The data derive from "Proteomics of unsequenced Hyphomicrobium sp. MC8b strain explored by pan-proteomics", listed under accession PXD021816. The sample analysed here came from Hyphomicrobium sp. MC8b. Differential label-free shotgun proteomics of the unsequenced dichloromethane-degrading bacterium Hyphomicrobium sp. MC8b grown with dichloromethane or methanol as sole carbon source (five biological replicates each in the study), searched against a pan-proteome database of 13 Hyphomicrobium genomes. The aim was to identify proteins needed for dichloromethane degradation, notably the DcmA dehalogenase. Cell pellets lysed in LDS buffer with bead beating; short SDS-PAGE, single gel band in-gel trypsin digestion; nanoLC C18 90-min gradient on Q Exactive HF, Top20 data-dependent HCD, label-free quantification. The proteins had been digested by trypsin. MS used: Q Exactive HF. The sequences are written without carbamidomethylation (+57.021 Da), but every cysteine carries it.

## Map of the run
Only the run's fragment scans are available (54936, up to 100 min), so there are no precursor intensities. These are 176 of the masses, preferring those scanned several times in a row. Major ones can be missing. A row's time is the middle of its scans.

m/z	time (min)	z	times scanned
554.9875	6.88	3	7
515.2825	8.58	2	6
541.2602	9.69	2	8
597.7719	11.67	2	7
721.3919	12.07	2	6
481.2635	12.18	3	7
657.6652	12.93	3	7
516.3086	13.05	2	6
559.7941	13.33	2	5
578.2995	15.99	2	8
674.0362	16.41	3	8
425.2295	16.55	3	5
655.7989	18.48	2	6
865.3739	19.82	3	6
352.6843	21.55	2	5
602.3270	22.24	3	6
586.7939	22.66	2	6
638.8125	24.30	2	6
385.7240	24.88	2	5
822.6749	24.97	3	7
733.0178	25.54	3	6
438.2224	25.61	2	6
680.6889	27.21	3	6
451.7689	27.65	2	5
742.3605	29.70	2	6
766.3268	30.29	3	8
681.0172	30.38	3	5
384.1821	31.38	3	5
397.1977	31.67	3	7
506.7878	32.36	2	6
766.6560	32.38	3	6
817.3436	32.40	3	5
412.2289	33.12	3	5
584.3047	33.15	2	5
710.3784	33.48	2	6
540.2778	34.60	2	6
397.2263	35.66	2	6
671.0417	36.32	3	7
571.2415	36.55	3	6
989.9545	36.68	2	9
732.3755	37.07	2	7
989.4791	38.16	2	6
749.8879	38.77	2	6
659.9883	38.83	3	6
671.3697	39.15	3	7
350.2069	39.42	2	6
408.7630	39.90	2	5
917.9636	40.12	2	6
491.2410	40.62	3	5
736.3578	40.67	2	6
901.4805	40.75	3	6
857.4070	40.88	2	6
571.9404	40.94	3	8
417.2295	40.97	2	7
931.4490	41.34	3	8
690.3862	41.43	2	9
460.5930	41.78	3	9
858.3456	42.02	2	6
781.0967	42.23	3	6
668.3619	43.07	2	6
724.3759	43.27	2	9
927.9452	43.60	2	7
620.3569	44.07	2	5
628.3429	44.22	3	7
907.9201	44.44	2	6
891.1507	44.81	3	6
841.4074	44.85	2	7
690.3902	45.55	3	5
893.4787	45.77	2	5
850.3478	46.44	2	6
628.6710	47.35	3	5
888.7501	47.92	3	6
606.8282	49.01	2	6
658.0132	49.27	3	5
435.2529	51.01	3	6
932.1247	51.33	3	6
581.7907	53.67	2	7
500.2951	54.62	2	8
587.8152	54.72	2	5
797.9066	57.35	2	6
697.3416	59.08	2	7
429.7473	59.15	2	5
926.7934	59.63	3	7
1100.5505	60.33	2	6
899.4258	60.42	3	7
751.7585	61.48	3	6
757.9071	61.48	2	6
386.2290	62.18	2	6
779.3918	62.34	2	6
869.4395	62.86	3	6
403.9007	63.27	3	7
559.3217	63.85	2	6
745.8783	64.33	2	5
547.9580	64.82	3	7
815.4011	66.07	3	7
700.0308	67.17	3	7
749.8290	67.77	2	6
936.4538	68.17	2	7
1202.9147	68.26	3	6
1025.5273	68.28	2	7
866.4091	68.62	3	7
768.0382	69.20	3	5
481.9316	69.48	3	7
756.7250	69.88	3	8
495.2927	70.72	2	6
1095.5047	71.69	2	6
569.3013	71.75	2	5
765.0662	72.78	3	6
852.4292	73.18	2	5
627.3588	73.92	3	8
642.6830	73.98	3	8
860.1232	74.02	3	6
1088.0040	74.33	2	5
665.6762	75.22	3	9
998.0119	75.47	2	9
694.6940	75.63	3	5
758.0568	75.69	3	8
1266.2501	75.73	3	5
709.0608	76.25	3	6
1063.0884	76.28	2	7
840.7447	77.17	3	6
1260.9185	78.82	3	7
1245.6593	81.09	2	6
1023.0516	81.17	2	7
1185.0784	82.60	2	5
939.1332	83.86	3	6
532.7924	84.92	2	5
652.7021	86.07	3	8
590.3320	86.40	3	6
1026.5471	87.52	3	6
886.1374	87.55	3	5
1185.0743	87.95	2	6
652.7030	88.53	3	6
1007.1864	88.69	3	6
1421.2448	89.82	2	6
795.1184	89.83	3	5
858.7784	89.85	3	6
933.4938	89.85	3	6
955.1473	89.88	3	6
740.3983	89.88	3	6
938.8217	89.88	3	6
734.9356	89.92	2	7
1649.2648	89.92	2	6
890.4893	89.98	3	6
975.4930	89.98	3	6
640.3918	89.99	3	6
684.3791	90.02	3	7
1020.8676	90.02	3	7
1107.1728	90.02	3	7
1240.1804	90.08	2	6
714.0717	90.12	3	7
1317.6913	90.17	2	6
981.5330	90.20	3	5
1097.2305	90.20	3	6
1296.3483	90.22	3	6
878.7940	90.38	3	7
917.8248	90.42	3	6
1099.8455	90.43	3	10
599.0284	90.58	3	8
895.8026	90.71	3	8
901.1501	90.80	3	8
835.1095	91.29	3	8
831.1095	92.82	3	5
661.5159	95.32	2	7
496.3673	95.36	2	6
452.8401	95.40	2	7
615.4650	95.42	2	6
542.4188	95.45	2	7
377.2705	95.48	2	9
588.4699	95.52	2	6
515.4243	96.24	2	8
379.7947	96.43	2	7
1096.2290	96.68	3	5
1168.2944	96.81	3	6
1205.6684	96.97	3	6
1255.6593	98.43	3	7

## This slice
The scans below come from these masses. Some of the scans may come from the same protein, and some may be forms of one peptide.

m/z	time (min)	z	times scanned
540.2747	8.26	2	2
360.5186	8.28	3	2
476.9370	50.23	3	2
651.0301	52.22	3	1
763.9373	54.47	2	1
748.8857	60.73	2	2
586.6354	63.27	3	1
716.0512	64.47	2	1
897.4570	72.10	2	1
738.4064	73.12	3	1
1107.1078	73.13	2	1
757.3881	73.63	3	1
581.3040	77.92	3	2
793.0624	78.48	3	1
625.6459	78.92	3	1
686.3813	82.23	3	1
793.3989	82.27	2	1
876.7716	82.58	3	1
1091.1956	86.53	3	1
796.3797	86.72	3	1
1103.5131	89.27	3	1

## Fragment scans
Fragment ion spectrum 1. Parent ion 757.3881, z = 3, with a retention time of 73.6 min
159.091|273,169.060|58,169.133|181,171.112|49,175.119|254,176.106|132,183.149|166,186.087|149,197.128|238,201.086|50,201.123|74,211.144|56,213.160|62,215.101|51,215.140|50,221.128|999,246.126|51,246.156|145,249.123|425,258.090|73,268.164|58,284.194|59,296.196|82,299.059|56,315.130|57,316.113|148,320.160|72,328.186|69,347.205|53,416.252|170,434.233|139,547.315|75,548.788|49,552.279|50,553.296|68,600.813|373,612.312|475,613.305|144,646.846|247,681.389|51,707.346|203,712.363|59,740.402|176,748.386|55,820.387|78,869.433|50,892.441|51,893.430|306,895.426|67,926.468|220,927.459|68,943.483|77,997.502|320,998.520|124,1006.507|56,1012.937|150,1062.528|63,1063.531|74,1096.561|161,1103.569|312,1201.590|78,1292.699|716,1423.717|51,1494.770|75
Possible peptides:
1) TFAEDVLAMPVVAGEKPPNER (0.99)
Protein: Proline--tRNA ligase (proS, A0A1I7NG91, Hyphomicrobium facile)
Assignments:
m/z 169.133: PV-CO internal
m/z 171.112: VA internal
m/z 175.119: y_1+
m/z 197.128: PV internal
m/z 201.086: AE internal
m/z 213.160: VL internal
m/z 215.101: DV internal
m/z 221.128: a_2+
m/z 249.123: b_2+
m/z 284.194: VLA internal
m/z 296.196: PVV internal
m/z 316.113: AED internal
m/z 320.160: b_3+
m/z 328.186: DVL internal
m/z 548.788: y_10++
m/z 553.296: PVVAGE internal
m/z 612.312: y_5+
m/z 646.846: y_12++
m/z 712.363: y_13++
m/z 740.402: y_6+
m/z 869.433: y_7+
m/z 926.468: y_8+
m/z 997.502: y_9+
m/z 1096.561: y_10+
m/z 1292.699: y_12+
m/z 1423.717: y_13+
m/z 1494.770: y_14+

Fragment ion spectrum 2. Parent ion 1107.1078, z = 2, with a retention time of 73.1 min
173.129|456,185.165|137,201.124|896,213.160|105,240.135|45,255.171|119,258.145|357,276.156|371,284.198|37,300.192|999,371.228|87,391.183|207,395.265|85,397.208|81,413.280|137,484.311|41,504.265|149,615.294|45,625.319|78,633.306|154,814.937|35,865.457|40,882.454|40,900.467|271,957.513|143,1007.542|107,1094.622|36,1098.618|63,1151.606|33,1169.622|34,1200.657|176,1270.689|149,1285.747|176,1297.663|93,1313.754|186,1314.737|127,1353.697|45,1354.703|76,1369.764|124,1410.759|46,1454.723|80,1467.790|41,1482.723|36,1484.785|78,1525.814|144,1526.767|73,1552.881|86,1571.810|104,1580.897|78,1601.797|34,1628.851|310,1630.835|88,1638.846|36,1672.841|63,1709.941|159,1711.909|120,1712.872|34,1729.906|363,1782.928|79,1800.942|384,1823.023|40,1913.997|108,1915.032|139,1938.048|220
Possible peptides:
1) SIVIATGSDVTRLPGIEIDEK (0.99)
Assignments:
m/z 173.129: a_2+
m/z 185.165: IV-CO internal
m/z 201.124: b_2+
m/z 213.160: IV internal
m/z 258.145: y_2-H2O+
m/z 276.156: y_2+
m/z 284.198: VIA internal
m/z 300.192: b_3+
m/z 391.183: y_3+
m/z 395.265: b_4-H2O+
m/z 397.208: PGIE internal
m/z 413.280: b_4+
m/z 484.311: b_5+
m/z 504.265: y_4+
m/z 615.294: y_5-H2O+
m/z 625.319: PGIEID internal
m/z 633.306: y_5+
m/z 814.937: y_15++
m/z 865.457: y_16++
m/z 882.454: y_8-H2O+
m/z 900.467: y_8+
m/z 957.513: y_18++
m/z 1200.657: b_12+
m/z 1270.689: y_11+
m/z 1285.747: a_13+
m/z 1313.754: b_13+
m/z 1369.764: y_12+
m/z 1467.790: b_15+
m/z 1484.785: y_13+
m/z 1571.810: y_14+
m/z 1580.897: b_16+
m/z 1628.851: y_15+
m/z 1709.941: b_17+
m/z 1711.909: y_16-H2O+
m/z 1712.872: y_16-NH3+
m/z 1729.906: y_16+
m/z 1782.928: y_17-H2O+
m/z 1800.942: y_17+
m/z 1823.023: b_18+
m/z 1913.997: y_18+
m/z 1938.048: b_19+

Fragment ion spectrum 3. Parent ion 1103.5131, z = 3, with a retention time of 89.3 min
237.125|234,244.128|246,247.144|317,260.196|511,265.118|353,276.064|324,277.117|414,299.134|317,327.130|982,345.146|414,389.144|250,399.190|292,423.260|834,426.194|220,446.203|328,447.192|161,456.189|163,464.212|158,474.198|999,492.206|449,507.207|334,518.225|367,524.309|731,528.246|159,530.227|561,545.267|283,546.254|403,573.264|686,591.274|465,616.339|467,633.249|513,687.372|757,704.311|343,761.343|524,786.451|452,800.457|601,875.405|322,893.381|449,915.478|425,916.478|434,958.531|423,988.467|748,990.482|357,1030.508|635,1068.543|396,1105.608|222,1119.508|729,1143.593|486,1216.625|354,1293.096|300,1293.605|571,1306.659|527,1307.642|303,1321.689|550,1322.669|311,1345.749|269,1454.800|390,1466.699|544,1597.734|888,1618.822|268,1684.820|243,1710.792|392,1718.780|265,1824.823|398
Possible peptides:
1) GGTMFVMPSFGEDKNIMCYLDDIYTYIK (0.90)
Assignments:
m/z 260.196: y_2+
m/z 423.260: y_3+
m/z 507.207: YLDD internal
m/z 518.225: PSFGE internal
m/z 524.309: y_4+
m/z 633.249: PSFGED internal
m/z 687.372: y_5+
m/z 800.457: y_6+
m/z 915.478: y_7+
m/z 916.478: y_7+ M+1
m/z 1030.508: y_8+
m/z 1143.593: y_9+
m/z 1293.096: y_21++
m/z 1293.605: y_21++ M+1
m/z 1306.659: y_10+
m/z 1466.699: y_11+
m/z 1597.734: y_12+
m/z 1710.792: y_13+
m/z 1824.823: y_14+

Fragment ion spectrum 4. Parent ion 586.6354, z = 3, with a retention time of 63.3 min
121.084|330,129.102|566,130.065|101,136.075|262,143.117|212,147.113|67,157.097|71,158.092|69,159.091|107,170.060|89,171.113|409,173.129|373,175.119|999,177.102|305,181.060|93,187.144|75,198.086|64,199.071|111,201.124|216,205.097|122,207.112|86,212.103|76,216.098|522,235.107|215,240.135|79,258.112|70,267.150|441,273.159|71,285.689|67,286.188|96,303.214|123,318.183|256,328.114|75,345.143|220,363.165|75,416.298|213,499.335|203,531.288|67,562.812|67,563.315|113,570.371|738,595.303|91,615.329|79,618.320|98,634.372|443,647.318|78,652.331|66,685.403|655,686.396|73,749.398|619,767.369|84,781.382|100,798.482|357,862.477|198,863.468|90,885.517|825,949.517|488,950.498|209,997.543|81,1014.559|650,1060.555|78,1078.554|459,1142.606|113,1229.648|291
Possible peptides:
1) LGFFSQESLDAM(ox)IKR (0.99)
Protein: Malate dehydrogenase (mdh, A0A1I7NSB6, Hyphomicrobium facile)
Assignments:
m/z 143.117: a_2+
m/z 158.092: y_1-NH3+
m/z 171.113: b_2+
m/z 175.119: y_1+
m/z 286.188: y_2-NH3+
m/z 303.214: y_2+
m/z 318.183: b_3+
m/z 345.143: SQE internal
m/z 363.165: FSQ internal
m/z 416.298: y_3+
m/z 499.335: y_4-CH4SO+
m/z 570.371: y_5-CH4SO+
m/z 595.303: y_10-NH3++
m/z 634.372: y_5+
m/z 685.403: y_6-CH4SO+
m/z 749.398: y_6+
m/z 798.482: y_7-CH4SO+
m/z 862.477: y_7+
m/z 885.517: y_8-CH4SO+
m/z 949.517: y_8+
m/z 1014.559: y_9-CH4SO+
m/z 1060.555: y_9-H2O+
m/z 1078.554: y_9+
m/z 1229.648: y_11-CH4SO+

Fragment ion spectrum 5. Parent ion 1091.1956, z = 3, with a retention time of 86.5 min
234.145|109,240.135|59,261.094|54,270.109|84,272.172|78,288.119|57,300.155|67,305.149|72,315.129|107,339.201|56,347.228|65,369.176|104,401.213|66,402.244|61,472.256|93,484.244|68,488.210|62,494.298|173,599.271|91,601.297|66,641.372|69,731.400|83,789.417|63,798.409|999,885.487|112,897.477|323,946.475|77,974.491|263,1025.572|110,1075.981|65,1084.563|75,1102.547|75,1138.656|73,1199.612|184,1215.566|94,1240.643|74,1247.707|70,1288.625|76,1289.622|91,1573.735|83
Possible peptides: not identified

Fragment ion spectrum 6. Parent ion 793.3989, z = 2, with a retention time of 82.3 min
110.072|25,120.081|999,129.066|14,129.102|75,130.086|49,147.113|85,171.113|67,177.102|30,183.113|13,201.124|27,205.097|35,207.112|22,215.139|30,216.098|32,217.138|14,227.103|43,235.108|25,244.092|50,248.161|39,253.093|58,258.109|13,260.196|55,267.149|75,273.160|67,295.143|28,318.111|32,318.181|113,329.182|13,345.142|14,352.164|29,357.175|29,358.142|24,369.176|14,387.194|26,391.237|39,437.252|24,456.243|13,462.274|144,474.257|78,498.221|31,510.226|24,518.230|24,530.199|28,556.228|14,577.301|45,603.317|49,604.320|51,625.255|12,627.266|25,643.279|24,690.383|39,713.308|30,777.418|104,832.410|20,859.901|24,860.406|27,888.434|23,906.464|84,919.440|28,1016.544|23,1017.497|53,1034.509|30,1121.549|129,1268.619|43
Relative to scan 4, the neutral mass is about 172.10 Da lighter. Recurring here: scan 4's b_2+ and b_3+. Shifted by that mass: that scan's y_5+ to 462.274 (y_4+ here), y_6+ to 577.301 (y_5+ here), y_7+ to 690.383 (y_6+ here), y_8+ to 777.418 (y_7+ here), y_9+ to 906.464 (y_8+ here).
Possible peptides:
1) LGFFSQESLDAMIK (0.99)
Protein: Malate dehydrogenase (mdh, A0A1I7NSB6, Hyphomicrobium facile)
Assignments:
m/z 120.081: Imm-F
m/z 129.102: y_1-H2O+
m/z 130.086: y_1-NH3+
m/z 147.113: y_1+
m/z 171.113: b_2+
m/z 177.102: GF-CO internal
m/z 183.113: SL-H2O internal
m/z 201.124: SL internal
m/z 205.097: GF internal
m/z 207.112: FS-CO internal
m/z 216.098: SQ internal
m/z 235.108: FS internal
m/z 258.109: QE internal
m/z 260.196: y_2+
m/z 267.149: FF-CO internal
m/z 295.143: FF internal
m/z 318.111: DAM internal
m/z 318.181: b_3+
m/z 345.142: SQE internal
m/z 352.164: GFF internal
m/z 391.237: y_3+
m/z 462.274: y_4+
m/z 577.301: y_5+
m/z 690.383: y_6+
m/z 777.418: y_7+
m/z 906.464: y_8+
m/z 1017.497: y_9-NH3+
m/z 1034.509: y_9+
m/z 1121.549: y_10+
m/z 1268.619: y_11+
Probable co-eluting peptide: GADLVIAAVGIPEMVK (2+), giving b_2+ 129.066, b_3+ 244.092, b_4+ 357.175, b_5+ 456.243, y_5+ 603.317

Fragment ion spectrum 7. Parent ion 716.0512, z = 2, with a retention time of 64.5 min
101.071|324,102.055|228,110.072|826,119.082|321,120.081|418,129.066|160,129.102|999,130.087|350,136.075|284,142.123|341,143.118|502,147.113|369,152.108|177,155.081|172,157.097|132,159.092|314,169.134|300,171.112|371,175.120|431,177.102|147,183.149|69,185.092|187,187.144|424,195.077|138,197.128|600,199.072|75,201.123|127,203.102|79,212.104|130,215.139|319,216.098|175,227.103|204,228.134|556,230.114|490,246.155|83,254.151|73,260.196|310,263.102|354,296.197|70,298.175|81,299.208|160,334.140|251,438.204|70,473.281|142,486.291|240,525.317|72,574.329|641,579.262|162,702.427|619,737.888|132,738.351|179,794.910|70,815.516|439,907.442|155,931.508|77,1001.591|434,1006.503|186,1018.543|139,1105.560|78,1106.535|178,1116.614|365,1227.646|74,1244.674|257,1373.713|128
Possible peptides: no reliable match

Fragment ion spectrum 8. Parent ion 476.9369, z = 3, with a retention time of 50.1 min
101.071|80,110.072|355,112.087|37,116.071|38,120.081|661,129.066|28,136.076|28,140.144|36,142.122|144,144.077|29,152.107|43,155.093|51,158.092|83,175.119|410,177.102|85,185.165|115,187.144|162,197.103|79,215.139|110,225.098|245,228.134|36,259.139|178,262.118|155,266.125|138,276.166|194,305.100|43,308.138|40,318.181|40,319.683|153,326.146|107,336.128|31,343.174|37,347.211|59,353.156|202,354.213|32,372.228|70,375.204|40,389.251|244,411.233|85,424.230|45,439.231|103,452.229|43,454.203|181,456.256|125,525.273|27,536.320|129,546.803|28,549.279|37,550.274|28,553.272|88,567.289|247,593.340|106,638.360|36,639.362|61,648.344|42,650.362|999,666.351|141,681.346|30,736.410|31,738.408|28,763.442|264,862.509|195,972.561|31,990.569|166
Possible peptides:
1) LTSHQVIGGFLTR (0.99)
Protein: Uncharacterized protein (SAMN04488557_0057, A0A1I7MTJ4, Hyphomicrobium facile)
Assignments:
m/z 101.071: Imm-Q
m/z 110.072: Imm-H
m/z 112.087: Imm-R-NH3
m/z 120.081: Imm-F
m/z 158.092: y_1-NH3+
m/z 175.119: y_1+
m/z 187.144: a_2+
m/z 197.103: SH-CO internal
m/z 215.139: b_2+
m/z 225.098: SH internal
m/z 228.134: QV internal
m/z 259.139: y_2-NH3+
m/z 262.118: GGF internal
m/z 266.125: HQ internal
m/z 276.166: y_2+
m/z 308.138: TSH-H2O internal
m/z 318.181: GFL internal
m/z 326.146: TSH internal
m/z 353.156: SHQ internal
m/z 372.228: y_3-NH3+
m/z 375.204: IGGF internal
m/z 389.251: y_3+
m/z 411.233: a_4+
m/z 439.231: b_4+
m/z 454.203: TSHQ internal
m/z 536.320: y_4+
m/z 549.279: b_5-H2O+
m/z 567.289: b_5+
m/z 593.340: y_5+
m/z 638.360: a_6+
m/z 648.344: b_6-H2O+
m/z 650.362: y_6+
m/z 666.351: b_6+
m/z 763.442: y_7+
m/z 862.509: y_8+
m/z 972.561: y_9-H2O+
m/z 990.569: y_9+

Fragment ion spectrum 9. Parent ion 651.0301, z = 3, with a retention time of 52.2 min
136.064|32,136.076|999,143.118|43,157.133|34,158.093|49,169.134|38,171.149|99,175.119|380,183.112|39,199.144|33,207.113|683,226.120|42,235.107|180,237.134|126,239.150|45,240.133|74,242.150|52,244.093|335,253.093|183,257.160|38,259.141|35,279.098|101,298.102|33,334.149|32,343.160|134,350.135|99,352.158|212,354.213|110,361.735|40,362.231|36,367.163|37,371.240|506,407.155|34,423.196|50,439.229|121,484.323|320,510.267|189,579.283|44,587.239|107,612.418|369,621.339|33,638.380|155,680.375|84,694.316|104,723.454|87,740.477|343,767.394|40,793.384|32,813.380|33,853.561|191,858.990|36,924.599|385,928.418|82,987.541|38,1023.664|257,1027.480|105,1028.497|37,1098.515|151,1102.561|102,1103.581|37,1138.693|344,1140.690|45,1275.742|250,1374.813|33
Possible peptides:
1) AYDQVVHDVAIQKLPVR (0.99)
Protein: 1-deoxy-D-xylulose-5-phosphate synthase (dxs, N0BA38, Hyphomicrobium denitrificans)
Assignments:
m/z 136.076: Imm-Y
m/z 158.093: y_1-NH3+
m/z 171.149: VV-CO internal
m/z 175.119: y_1+
m/z 199.144: VV internal
m/z 207.113: a_2+
m/z 235.107: b_2+
m/z 237.134: VH internal
m/z 242.150: IQ internal
m/z 244.093: DQ internal
m/z 253.093: HD internal
m/z 257.160: y_2-NH3+
m/z 279.098: YD internal
m/z 343.160: DQV internal
m/z 350.135: b_3+
m/z 352.158: VHD internal
m/z 354.213: y_3-NH3+
m/z 362.231: y_6-NH3++
m/z 371.240: y_3+
m/z 407.155: YDQ internal
m/z 423.196: HDVA internal
m/z 484.323: y_4+
m/z 612.418: y_5+
m/z 638.380: y_11++
m/z 723.454: y_6-NH3+
m/z 740.477: y_6+
m/z 853.561: y_7+
m/z 858.990: y_15++
m/z 924.599: y_8+
m/z 928.418: b_8+
m/z 1023.664: y_9+
m/z 1027.480: b_9+
m/z 1098.515: b_10+
m/z 1138.693: y_10+
m/z 1275.742: y_11+
m/z 1374.813: y_12+

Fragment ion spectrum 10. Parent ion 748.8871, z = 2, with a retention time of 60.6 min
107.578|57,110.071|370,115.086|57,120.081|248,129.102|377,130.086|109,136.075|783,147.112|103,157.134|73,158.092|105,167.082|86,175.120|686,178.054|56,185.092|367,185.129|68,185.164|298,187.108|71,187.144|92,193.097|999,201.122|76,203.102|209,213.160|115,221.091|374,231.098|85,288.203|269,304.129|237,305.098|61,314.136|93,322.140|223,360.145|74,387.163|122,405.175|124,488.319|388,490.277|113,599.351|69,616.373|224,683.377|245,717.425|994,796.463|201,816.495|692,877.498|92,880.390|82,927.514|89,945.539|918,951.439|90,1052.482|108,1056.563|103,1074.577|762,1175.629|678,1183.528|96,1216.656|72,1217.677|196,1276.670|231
Possible peptides:
1) GYTTEEVTQSILR (0.99)
Protein: Phosphoribulokinase (SAMN04488557_3093, A0A1I7NRI1, Hyphomicrobium facile)
Assignments:
m/z 136.075: Imm-Y
m/z 158.092: y_1-NH3+
m/z 175.120: y_1+
m/z 185.092: TT-H2O internal
m/z 193.097: a_2+
m/z 201.122: VT internal
m/z 203.102: TT internal
m/z 221.091: b_2+
m/z 231.098: TE internal
m/z 288.203: y_2+
m/z 304.129: b_3-H2O+
m/z 322.140: b_3+
m/z 405.175: b_4-H2O+
m/z 488.319: y_4+
m/z 599.351: y_5-NH3+
m/z 616.373: y_5+
m/z 717.425: y_6+
m/z 816.495: y_7+
m/z 945.539: y_8+
m/z 1056.563: y_9-H2O+
m/z 1074.577: y_9+
m/z 1175.629: y_10+
m/z 1276.670: y_11+

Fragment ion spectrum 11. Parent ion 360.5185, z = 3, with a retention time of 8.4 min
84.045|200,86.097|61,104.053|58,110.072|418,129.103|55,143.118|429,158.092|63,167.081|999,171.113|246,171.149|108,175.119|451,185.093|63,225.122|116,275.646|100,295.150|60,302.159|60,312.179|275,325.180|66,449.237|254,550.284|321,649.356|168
Possible peptides:
1) EMAVVTHHR (0.99)
Protein: Proline--tRNA ligase (proS, A0A1I7NG91, Hyphomicrobium facile)
Assignments:
m/z 84.045: Imm-E-H2O
m/z 104.053: Imm-M
m/z 110.072: Imm-H
m/z 143.118: AV-CO internal
m/z 158.092: y_1-NH3+
m/z 171.113: AV internal
m/z 175.119: y_1+
m/z 225.122: y_3++
m/z 275.646: y_4++
m/z 295.150: y_2-NH3+
m/z 312.179: y_2+
m/z 325.180: y_5++
m/z 449.237: y_3+
m/z 550.284: y_4+
m/z 649.356: y_5+

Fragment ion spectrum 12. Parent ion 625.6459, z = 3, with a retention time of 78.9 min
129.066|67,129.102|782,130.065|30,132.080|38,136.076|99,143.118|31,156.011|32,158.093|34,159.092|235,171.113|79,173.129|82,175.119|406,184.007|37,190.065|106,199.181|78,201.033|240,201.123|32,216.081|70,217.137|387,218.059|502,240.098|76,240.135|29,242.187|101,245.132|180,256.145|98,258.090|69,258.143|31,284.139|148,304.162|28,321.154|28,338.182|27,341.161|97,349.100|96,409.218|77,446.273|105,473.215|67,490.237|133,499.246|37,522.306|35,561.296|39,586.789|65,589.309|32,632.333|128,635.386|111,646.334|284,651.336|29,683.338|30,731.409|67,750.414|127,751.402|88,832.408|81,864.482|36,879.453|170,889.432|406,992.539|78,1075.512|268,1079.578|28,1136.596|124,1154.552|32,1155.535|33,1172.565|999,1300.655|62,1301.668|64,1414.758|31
Possible peptides:
1) GCMIIKPWGWGVWER (0.99)
Protein: Proline--tRNA ligase (proS, A0A1I7NG91, Hyphomicrobium facile)
Assignments:
m/z 158.093: y_1-NH3+
m/z 159.092: Imm-W
m/z 175.119: y_1+
m/z 190.065: a_2+
m/z 217.137: MI-CO internal
m/z 218.059: b_2+
m/z 242.187: IK internal
m/z 245.132: MI internal
m/z 256.145: PW-CO internal
m/z 284.139: PW internal
m/z 304.162: y_2+
m/z 341.161: PWG internal
m/z 349.100: b_3+
m/z 473.215: y_3-NH3+
m/z 490.237: y_3+
m/z 586.789: y_9++
m/z 589.309: y_4+
m/z 646.334: y_5+
m/z 832.408: y_6+
m/z 889.432: y_7+
m/z 1075.512: y_8+
m/z 1154.552: y_9-H2O+
m/z 1155.535: y_9-NH3+
m/z 1172.565: y_9+
m/z 1300.655: y_10+
m/z 1301.668: y_10+ M+1
Probable co-eluting peptide: IGSIEDLIAYR (2+), giving b_2+ 171.113, b_3+ 258.143, y_2+ 338.182, y_3+ 409.218, y_4+ 522.306, y_5+ 635.386, y_6+ 750.414, y_7+ 879.453, y_8+ 992.539, y_9+ 1079.578, y_10+ 1136.596

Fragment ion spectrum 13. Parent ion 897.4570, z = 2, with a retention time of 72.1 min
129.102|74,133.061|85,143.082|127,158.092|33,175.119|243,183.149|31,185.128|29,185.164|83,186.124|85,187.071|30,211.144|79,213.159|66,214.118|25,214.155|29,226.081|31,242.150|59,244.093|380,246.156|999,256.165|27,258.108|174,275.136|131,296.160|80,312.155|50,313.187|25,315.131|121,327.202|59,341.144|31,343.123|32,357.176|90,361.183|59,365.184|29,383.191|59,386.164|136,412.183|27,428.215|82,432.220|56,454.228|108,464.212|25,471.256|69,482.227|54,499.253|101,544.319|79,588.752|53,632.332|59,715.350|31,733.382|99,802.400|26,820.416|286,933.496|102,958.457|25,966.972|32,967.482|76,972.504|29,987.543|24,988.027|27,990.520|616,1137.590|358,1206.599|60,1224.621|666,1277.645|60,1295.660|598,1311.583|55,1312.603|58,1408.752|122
Possible peptides:
1) ADQLQTFGLSTTVADAR (0.99)
Protein: 1-deoxy-D-xylulose-5-phosphate synthase (dxs, N0BA38, Hyphomicrobium denitrificans)
Assignments:
m/z 158.092: y_1-NH3+
m/z 175.119: y_1+
m/z 187.071: b_2+
m/z 214.155: QL-CO internal
m/z 242.150: QL internal
m/z 244.093: DQ internal
m/z 246.156: y_2+
m/z 258.108: ADA internal
m/z 315.131: b_3+
m/z 357.176: DQL internal
m/z 361.183: y_3+
m/z 428.215: b_4+
m/z 432.220: y_4+
m/z 471.256: QLQT internal
m/z 632.332: y_6+
m/z 733.382: y_7+
m/z 802.400: y_8-H2O+
m/z 820.416: y_8+
m/z 933.496: y_9+
m/z 972.504: y_10-H2O+
m/z 990.520: y_10+
m/z 1137.590: y_11+

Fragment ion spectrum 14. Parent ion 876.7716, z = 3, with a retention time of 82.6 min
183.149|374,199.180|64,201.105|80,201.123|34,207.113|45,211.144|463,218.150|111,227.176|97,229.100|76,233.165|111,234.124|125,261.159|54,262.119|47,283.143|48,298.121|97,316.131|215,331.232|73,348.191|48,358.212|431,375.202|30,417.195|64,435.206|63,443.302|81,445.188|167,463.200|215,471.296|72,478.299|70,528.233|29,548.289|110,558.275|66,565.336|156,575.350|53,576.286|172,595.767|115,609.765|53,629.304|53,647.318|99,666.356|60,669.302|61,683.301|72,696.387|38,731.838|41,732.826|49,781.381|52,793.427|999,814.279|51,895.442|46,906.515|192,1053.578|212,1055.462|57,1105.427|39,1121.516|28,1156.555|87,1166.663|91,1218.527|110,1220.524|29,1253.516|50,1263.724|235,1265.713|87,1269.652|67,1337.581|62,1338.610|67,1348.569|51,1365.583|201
Possible peptides: unknown

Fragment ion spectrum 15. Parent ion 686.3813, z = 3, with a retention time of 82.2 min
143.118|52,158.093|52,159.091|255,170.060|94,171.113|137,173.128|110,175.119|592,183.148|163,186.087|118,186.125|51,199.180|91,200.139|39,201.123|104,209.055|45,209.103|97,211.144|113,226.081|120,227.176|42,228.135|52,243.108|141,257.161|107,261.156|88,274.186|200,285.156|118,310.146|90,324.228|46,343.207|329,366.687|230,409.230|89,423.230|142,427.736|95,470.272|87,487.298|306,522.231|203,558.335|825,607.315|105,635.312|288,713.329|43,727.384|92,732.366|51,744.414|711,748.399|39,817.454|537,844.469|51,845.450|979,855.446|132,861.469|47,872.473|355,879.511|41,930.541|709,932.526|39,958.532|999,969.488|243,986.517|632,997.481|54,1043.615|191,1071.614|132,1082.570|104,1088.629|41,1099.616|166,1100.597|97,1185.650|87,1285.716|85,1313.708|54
Possible peptides: no reliable match

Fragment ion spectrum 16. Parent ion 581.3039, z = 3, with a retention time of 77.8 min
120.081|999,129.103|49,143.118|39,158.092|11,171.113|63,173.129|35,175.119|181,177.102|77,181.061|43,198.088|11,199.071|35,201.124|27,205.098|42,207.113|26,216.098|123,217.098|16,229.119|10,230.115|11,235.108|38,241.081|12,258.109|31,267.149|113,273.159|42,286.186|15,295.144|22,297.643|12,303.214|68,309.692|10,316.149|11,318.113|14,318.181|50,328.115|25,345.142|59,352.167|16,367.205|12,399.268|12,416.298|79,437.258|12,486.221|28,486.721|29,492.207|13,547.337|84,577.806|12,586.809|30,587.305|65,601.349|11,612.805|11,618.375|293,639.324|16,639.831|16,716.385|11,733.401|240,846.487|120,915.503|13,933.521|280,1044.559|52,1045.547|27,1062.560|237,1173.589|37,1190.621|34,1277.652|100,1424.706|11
Compared with scan 4, this peptide measures about 15.99 Da lighter. Shared peaks include scan 4's b_2+, b_3+, y_1+, y_2+ and y_3+. Moved by the same mass: scan 4's y_5+ to 618.375, y_6+ to 733.401, y_7+ to 846.487, y_8+ to 933.521, y_9+ to 1062.560.
Possible peptides:
1) LGFFSQESLDAMIKR (0.99)
Protein: Malate dehydrogenase (mdh, A0A1I7NSB6, Hyphomicrobium facile)
Assignments:
m/z 120.081: Imm-F
m/z 143.118: a_2+
m/z 158.092: y_1-NH3+
m/z 171.113: b_2+
m/z 173.129: SL-CO internal
m/z 175.119: y_1+
m/z 177.102: GF-CO internal
m/z 198.088: SQ-H2O internal
m/z 201.124: SL internal
m/z 205.098: GF internal
m/z 207.113: FS-CO internal
m/z 216.098: SQ internal
m/z 217.098: FS-H2O internal
m/z 229.119: LD internal
m/z 230.115: QE-CO internal
m/z 235.108: FS internal
m/z 258.109: QE internal
m/z 267.149: FF-CO internal
m/z 286.186: y_2-NH3+
m/z 295.144: FF internal
m/z 303.214: y_2+
m/z 309.692: y_5++
m/z 316.149: SLD internal
m/z 318.113: DAM internal
m/z 318.181: b_3+
m/z 345.142: SQE internal
m/z 352.167: GFF internal
m/z 367.205: y_6++
m/z 399.268: y_3-NH3+
m/z 416.298: y_3+
m/z 492.207: FSQE internal
m/z 547.337: y_4+
m/z 586.809: y_10-H2O++
m/z 587.305: y_10-NH3++
m/z 601.349: y_5-NH3+
m/z 618.375: y_5+
m/z 639.324: y_11++
m/z 639.831: y_11++ M+1
m/z 733.401: y_6+
m/z 846.487: y_7+
m/z 915.503: y_8-H2O+
m/z 933.521: y_8+
m/z 1044.559: y_9-H2O+
m/z 1062.560: y_9+
m/z 1173.589: y_10-NH3+
m/z 1190.621: y_10+
m/z 1277.652: y_11+

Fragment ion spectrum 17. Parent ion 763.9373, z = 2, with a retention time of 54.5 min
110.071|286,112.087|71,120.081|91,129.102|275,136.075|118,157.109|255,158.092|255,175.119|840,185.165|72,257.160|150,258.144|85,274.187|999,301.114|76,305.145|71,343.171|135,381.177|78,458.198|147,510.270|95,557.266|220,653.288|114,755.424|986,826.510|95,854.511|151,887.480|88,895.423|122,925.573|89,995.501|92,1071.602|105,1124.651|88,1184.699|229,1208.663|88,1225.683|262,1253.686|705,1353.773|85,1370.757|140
Possible peptides:
1) RGELALTLVNGEVR (0.99)
Assignments:
m/z 112.087: Imm-R-NH3
m/z 157.109: y_1-H2O+
m/z 158.092: y_1-NH3+
m/z 175.119: y_1+
m/z 257.160: y_2-NH3+
m/z 274.187: y_2+
m/z 301.114: NGE internal
m/z 343.171: b_3+
m/z 510.270: b_5-NH3+
m/z 557.266: y_5-NH3+
m/z 755.424: precursor-NH3++
m/z 826.510: a_8+
m/z 854.511: b_8+
m/z 887.480: y_8+
m/z 1071.602: y_10+
m/z 1124.651: b_11+
m/z 1184.699: y_11+
m/z 1225.683: a_12+
m/z 1253.686: b_12+
m/z 1370.757: y_13+

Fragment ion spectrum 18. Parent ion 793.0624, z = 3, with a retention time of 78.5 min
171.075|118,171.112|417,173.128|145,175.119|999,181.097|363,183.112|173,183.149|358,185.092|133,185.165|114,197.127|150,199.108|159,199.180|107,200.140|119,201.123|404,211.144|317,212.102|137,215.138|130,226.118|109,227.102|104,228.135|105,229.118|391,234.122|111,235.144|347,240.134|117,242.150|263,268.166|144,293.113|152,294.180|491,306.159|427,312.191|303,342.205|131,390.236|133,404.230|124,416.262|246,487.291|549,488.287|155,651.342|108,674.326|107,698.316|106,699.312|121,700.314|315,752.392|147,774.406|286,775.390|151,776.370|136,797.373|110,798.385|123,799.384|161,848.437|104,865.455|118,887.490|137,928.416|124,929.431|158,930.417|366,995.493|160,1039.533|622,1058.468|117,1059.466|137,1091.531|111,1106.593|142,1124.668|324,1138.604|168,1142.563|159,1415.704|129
Possible peptides: unknown

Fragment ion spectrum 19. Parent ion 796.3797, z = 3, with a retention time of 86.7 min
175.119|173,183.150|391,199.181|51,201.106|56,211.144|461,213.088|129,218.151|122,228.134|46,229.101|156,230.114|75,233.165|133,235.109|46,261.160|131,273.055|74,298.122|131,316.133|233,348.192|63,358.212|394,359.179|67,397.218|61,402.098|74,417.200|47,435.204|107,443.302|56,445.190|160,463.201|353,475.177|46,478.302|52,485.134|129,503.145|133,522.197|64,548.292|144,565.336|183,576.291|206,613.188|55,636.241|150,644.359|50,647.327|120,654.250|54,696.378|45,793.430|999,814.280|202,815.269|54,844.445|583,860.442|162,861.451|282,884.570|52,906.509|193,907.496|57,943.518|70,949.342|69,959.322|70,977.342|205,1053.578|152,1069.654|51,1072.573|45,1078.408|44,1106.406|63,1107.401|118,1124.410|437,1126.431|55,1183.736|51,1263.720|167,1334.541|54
Possible peptides: unassigned

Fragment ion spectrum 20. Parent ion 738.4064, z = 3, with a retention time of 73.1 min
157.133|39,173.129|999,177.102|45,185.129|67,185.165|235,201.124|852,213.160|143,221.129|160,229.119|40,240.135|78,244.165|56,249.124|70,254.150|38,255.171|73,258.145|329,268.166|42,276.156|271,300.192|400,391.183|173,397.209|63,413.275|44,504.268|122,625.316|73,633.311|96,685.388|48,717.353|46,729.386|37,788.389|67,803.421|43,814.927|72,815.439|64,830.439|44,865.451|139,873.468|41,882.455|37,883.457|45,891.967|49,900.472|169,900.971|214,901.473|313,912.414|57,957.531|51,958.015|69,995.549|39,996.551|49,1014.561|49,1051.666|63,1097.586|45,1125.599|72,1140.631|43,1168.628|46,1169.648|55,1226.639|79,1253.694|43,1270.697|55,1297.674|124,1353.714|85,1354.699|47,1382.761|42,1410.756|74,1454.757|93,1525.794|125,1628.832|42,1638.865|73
Same neutral mass as scan 2, at another charge and at about the same time. Shared peaks include that scan's y_3+, y_4+, y_5+, y_8+, y_11+, y_15+, y_15++ and y_16++.
Possible peptides:
1) SIVIATGSDVTRLPGIEIDEK (0.99)
Assignments:
m/z 157.133: IA-CO internal
m/z 173.129: a_2+
m/z 185.129: IA internal
m/z 185.165: IV-CO internal
m/z 201.124: b_2+
m/z 213.160: IV internal
m/z 229.119: ID internal
m/z 258.145: y_2-H2O+
m/z 268.166: LPG internal
m/z 276.156: y_2+
m/z 300.192: b_3+
m/z 391.183: y_3+
m/z 397.209: PGIE internal
m/z 413.275: b_4+
m/z 504.268: y_4+
m/z 625.316: PGIEID internal
m/z 633.311: y_5+
m/z 685.388: y_12++
m/z 803.421: y_7+
m/z 814.927: y_15++
m/z 865.451: y_16++
m/z 882.455: y_8-H2O+
m/z 891.967: y_17-H2O++
m/z 900.472: y_8+
m/z 900.971: y_17++
m/z 901.473: y_17++ M+1
m/z 995.549: y_9-H2O+
m/z 1169.648: y_10+
m/z 1270.697: y_11+
m/z 1628.832: y_15+

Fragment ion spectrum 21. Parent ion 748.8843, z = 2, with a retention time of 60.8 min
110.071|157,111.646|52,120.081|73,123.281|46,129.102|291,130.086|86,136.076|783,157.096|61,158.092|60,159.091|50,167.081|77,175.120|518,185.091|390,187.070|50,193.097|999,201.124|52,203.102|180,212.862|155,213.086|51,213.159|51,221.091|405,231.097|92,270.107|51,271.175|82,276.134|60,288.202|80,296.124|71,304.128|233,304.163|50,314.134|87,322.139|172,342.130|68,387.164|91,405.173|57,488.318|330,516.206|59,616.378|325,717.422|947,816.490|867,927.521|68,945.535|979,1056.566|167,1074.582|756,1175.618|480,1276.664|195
The same precursor as scan 10 and at about the same time. The peaks in common include scan 10's y_4+, y_5+, y_6+, y_7+, y_8+, y_9+, y_10+ and y_11+.
Possible peptides:
1) GYTTEEVTQSILR (0.99)
Protein: Phosphoribulokinase (SAMN04488557_3093, A0A1I7NRI1, Hyphomicrobium facile)
Assignments:
m/z 136.076: Imm-Y
m/z 158.092: y_1-NH3+
m/z 175.120: y_1+
m/z 185.091: TT-H2O internal
m/z 193.097: a_2+
m/z 201.124: VT internal
m/z 203.102: TT internal
m/z 213.086: TE-H2O internal
m/z 221.091: b_2+
m/z 231.097: TE internal
m/z 271.175: y_2-NH3+
m/z 288.202: y_2+
m/z 304.128: b_3-H2O+
m/z 322.139: b_3+
m/z 405.173: b_4-H2O+
m/z 488.318: y_4+
m/z 616.378: y_5+
m/z 717.422: y_6+
m/z 816.490: y_7+
m/z 927.521: y_8-H2O+
m/z 945.535: y_8+
m/z 1056.566: y_9-H2O+
m/z 1074.582: y_9+
m/z 1175.618: y_10+
m/z 1276.664: y_11+

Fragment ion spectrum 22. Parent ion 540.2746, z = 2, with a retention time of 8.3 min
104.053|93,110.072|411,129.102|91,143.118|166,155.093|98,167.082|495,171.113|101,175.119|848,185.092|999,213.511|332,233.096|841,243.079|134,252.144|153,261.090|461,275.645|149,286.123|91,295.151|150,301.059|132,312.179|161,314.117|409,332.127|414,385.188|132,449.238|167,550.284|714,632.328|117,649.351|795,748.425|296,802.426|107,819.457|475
Same neutral mass as scan 11, at another charge and at about the same time. The peaks in common include scan 11's y_1+, y_2+, y_3+, y_4+, y_4++ and y_5+.
Possible peptides:
1) EMAVVTHHR (0.99)
Protein: Proline--tRNA ligase (proS, A0A1I7NG91, Hyphomicrobium facile)
Assignments:
m/z 104.053: Imm-M
m/z 110.072: Imm-H
m/z 143.118: AV-CO internal
m/z 171.113: AV internal
m/z 175.119: y_1+
m/z 233.096: a_2+
m/z 243.079: b_2-H2O+
m/z 261.090: b_2+
m/z 275.645: y_4++
m/z 295.151: y_2-NH3+
m/z 312.179: y_2+
m/z 314.117: b_3-H2O+
m/z 332.127: b_3+
m/z 449.238: y_3+
m/z 550.284: y_4+
m/z 632.328: y_5-NH3+
m/z 649.351: y_5+
m/z 748.425: y_6+
m/z 802.426: y_7-NH3+
m/z 819.457: y_7+

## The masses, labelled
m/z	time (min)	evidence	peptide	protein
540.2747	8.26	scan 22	EMAVVTHHR	proS
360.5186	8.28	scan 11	EMAVVTHHR	proS
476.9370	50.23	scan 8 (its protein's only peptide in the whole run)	LTSHQVIGGFLTR	Uncharacterized protein (A0A1I7MTJ4) (rests on one peptide)
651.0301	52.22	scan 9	AYDQVVHDVAIQKLPVR	dxs
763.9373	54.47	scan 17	RGELALTLVNGEVR	-
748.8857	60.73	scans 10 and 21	GYTTEEVTQSILR	Phosphoribulokinase (A0A1I7NRI1)
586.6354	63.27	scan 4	LGFFSQESLDAM(ox)IKR	mdh
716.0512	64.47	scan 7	unlabelled	-
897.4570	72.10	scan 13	ADQLQTFGLSTTVADAR	dxs
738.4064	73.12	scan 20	SIVIATGSDVTRLPGIEIDEK	-
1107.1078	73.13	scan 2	SIVIATGSDVTRLPGIEIDEK	-
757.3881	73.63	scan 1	TFAEDVLAMPVVAGEKPPNER	proS
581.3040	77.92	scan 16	LGFFSQESLDAMIKR	mdh
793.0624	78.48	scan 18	unlabelled	-
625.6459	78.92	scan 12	GCMIIKPWGWGVWER	proS
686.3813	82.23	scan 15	unlabelled	-
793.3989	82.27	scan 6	LGFFSQESLDAMIK	mdh
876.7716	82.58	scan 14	unlabelled	-
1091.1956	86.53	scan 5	unlabelled	-
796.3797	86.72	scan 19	unlabelled	-
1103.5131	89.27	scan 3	GGTMFVMPSFGEDKNIMCYLDDIYTYIK	-

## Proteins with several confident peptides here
- Scans 1, 11, 12 and 22: 3 peptides of Proline--tRNA ligase (proS, A0A1I7NG91, Hyphomicrobium facile). These scans cover residues 35-49, 90-98 and 196-216 of its 511 residues.
- Scans 4, 6 and 16: 2 peptides of Malate dehydrogenase (mdh, A0A1I7NSB6, Hyphomicrobium facile). These scans cover residues 202-216 of its 323 residues.
- Scans 9 and 13: 2 peptides of 1-deoxy-D-xylulose-5-phosphate synthase (dxs, N0BA38, Hyphomicrobium denitrificans). These scans cover residues 413-429 and 537-553 of its 651 residues.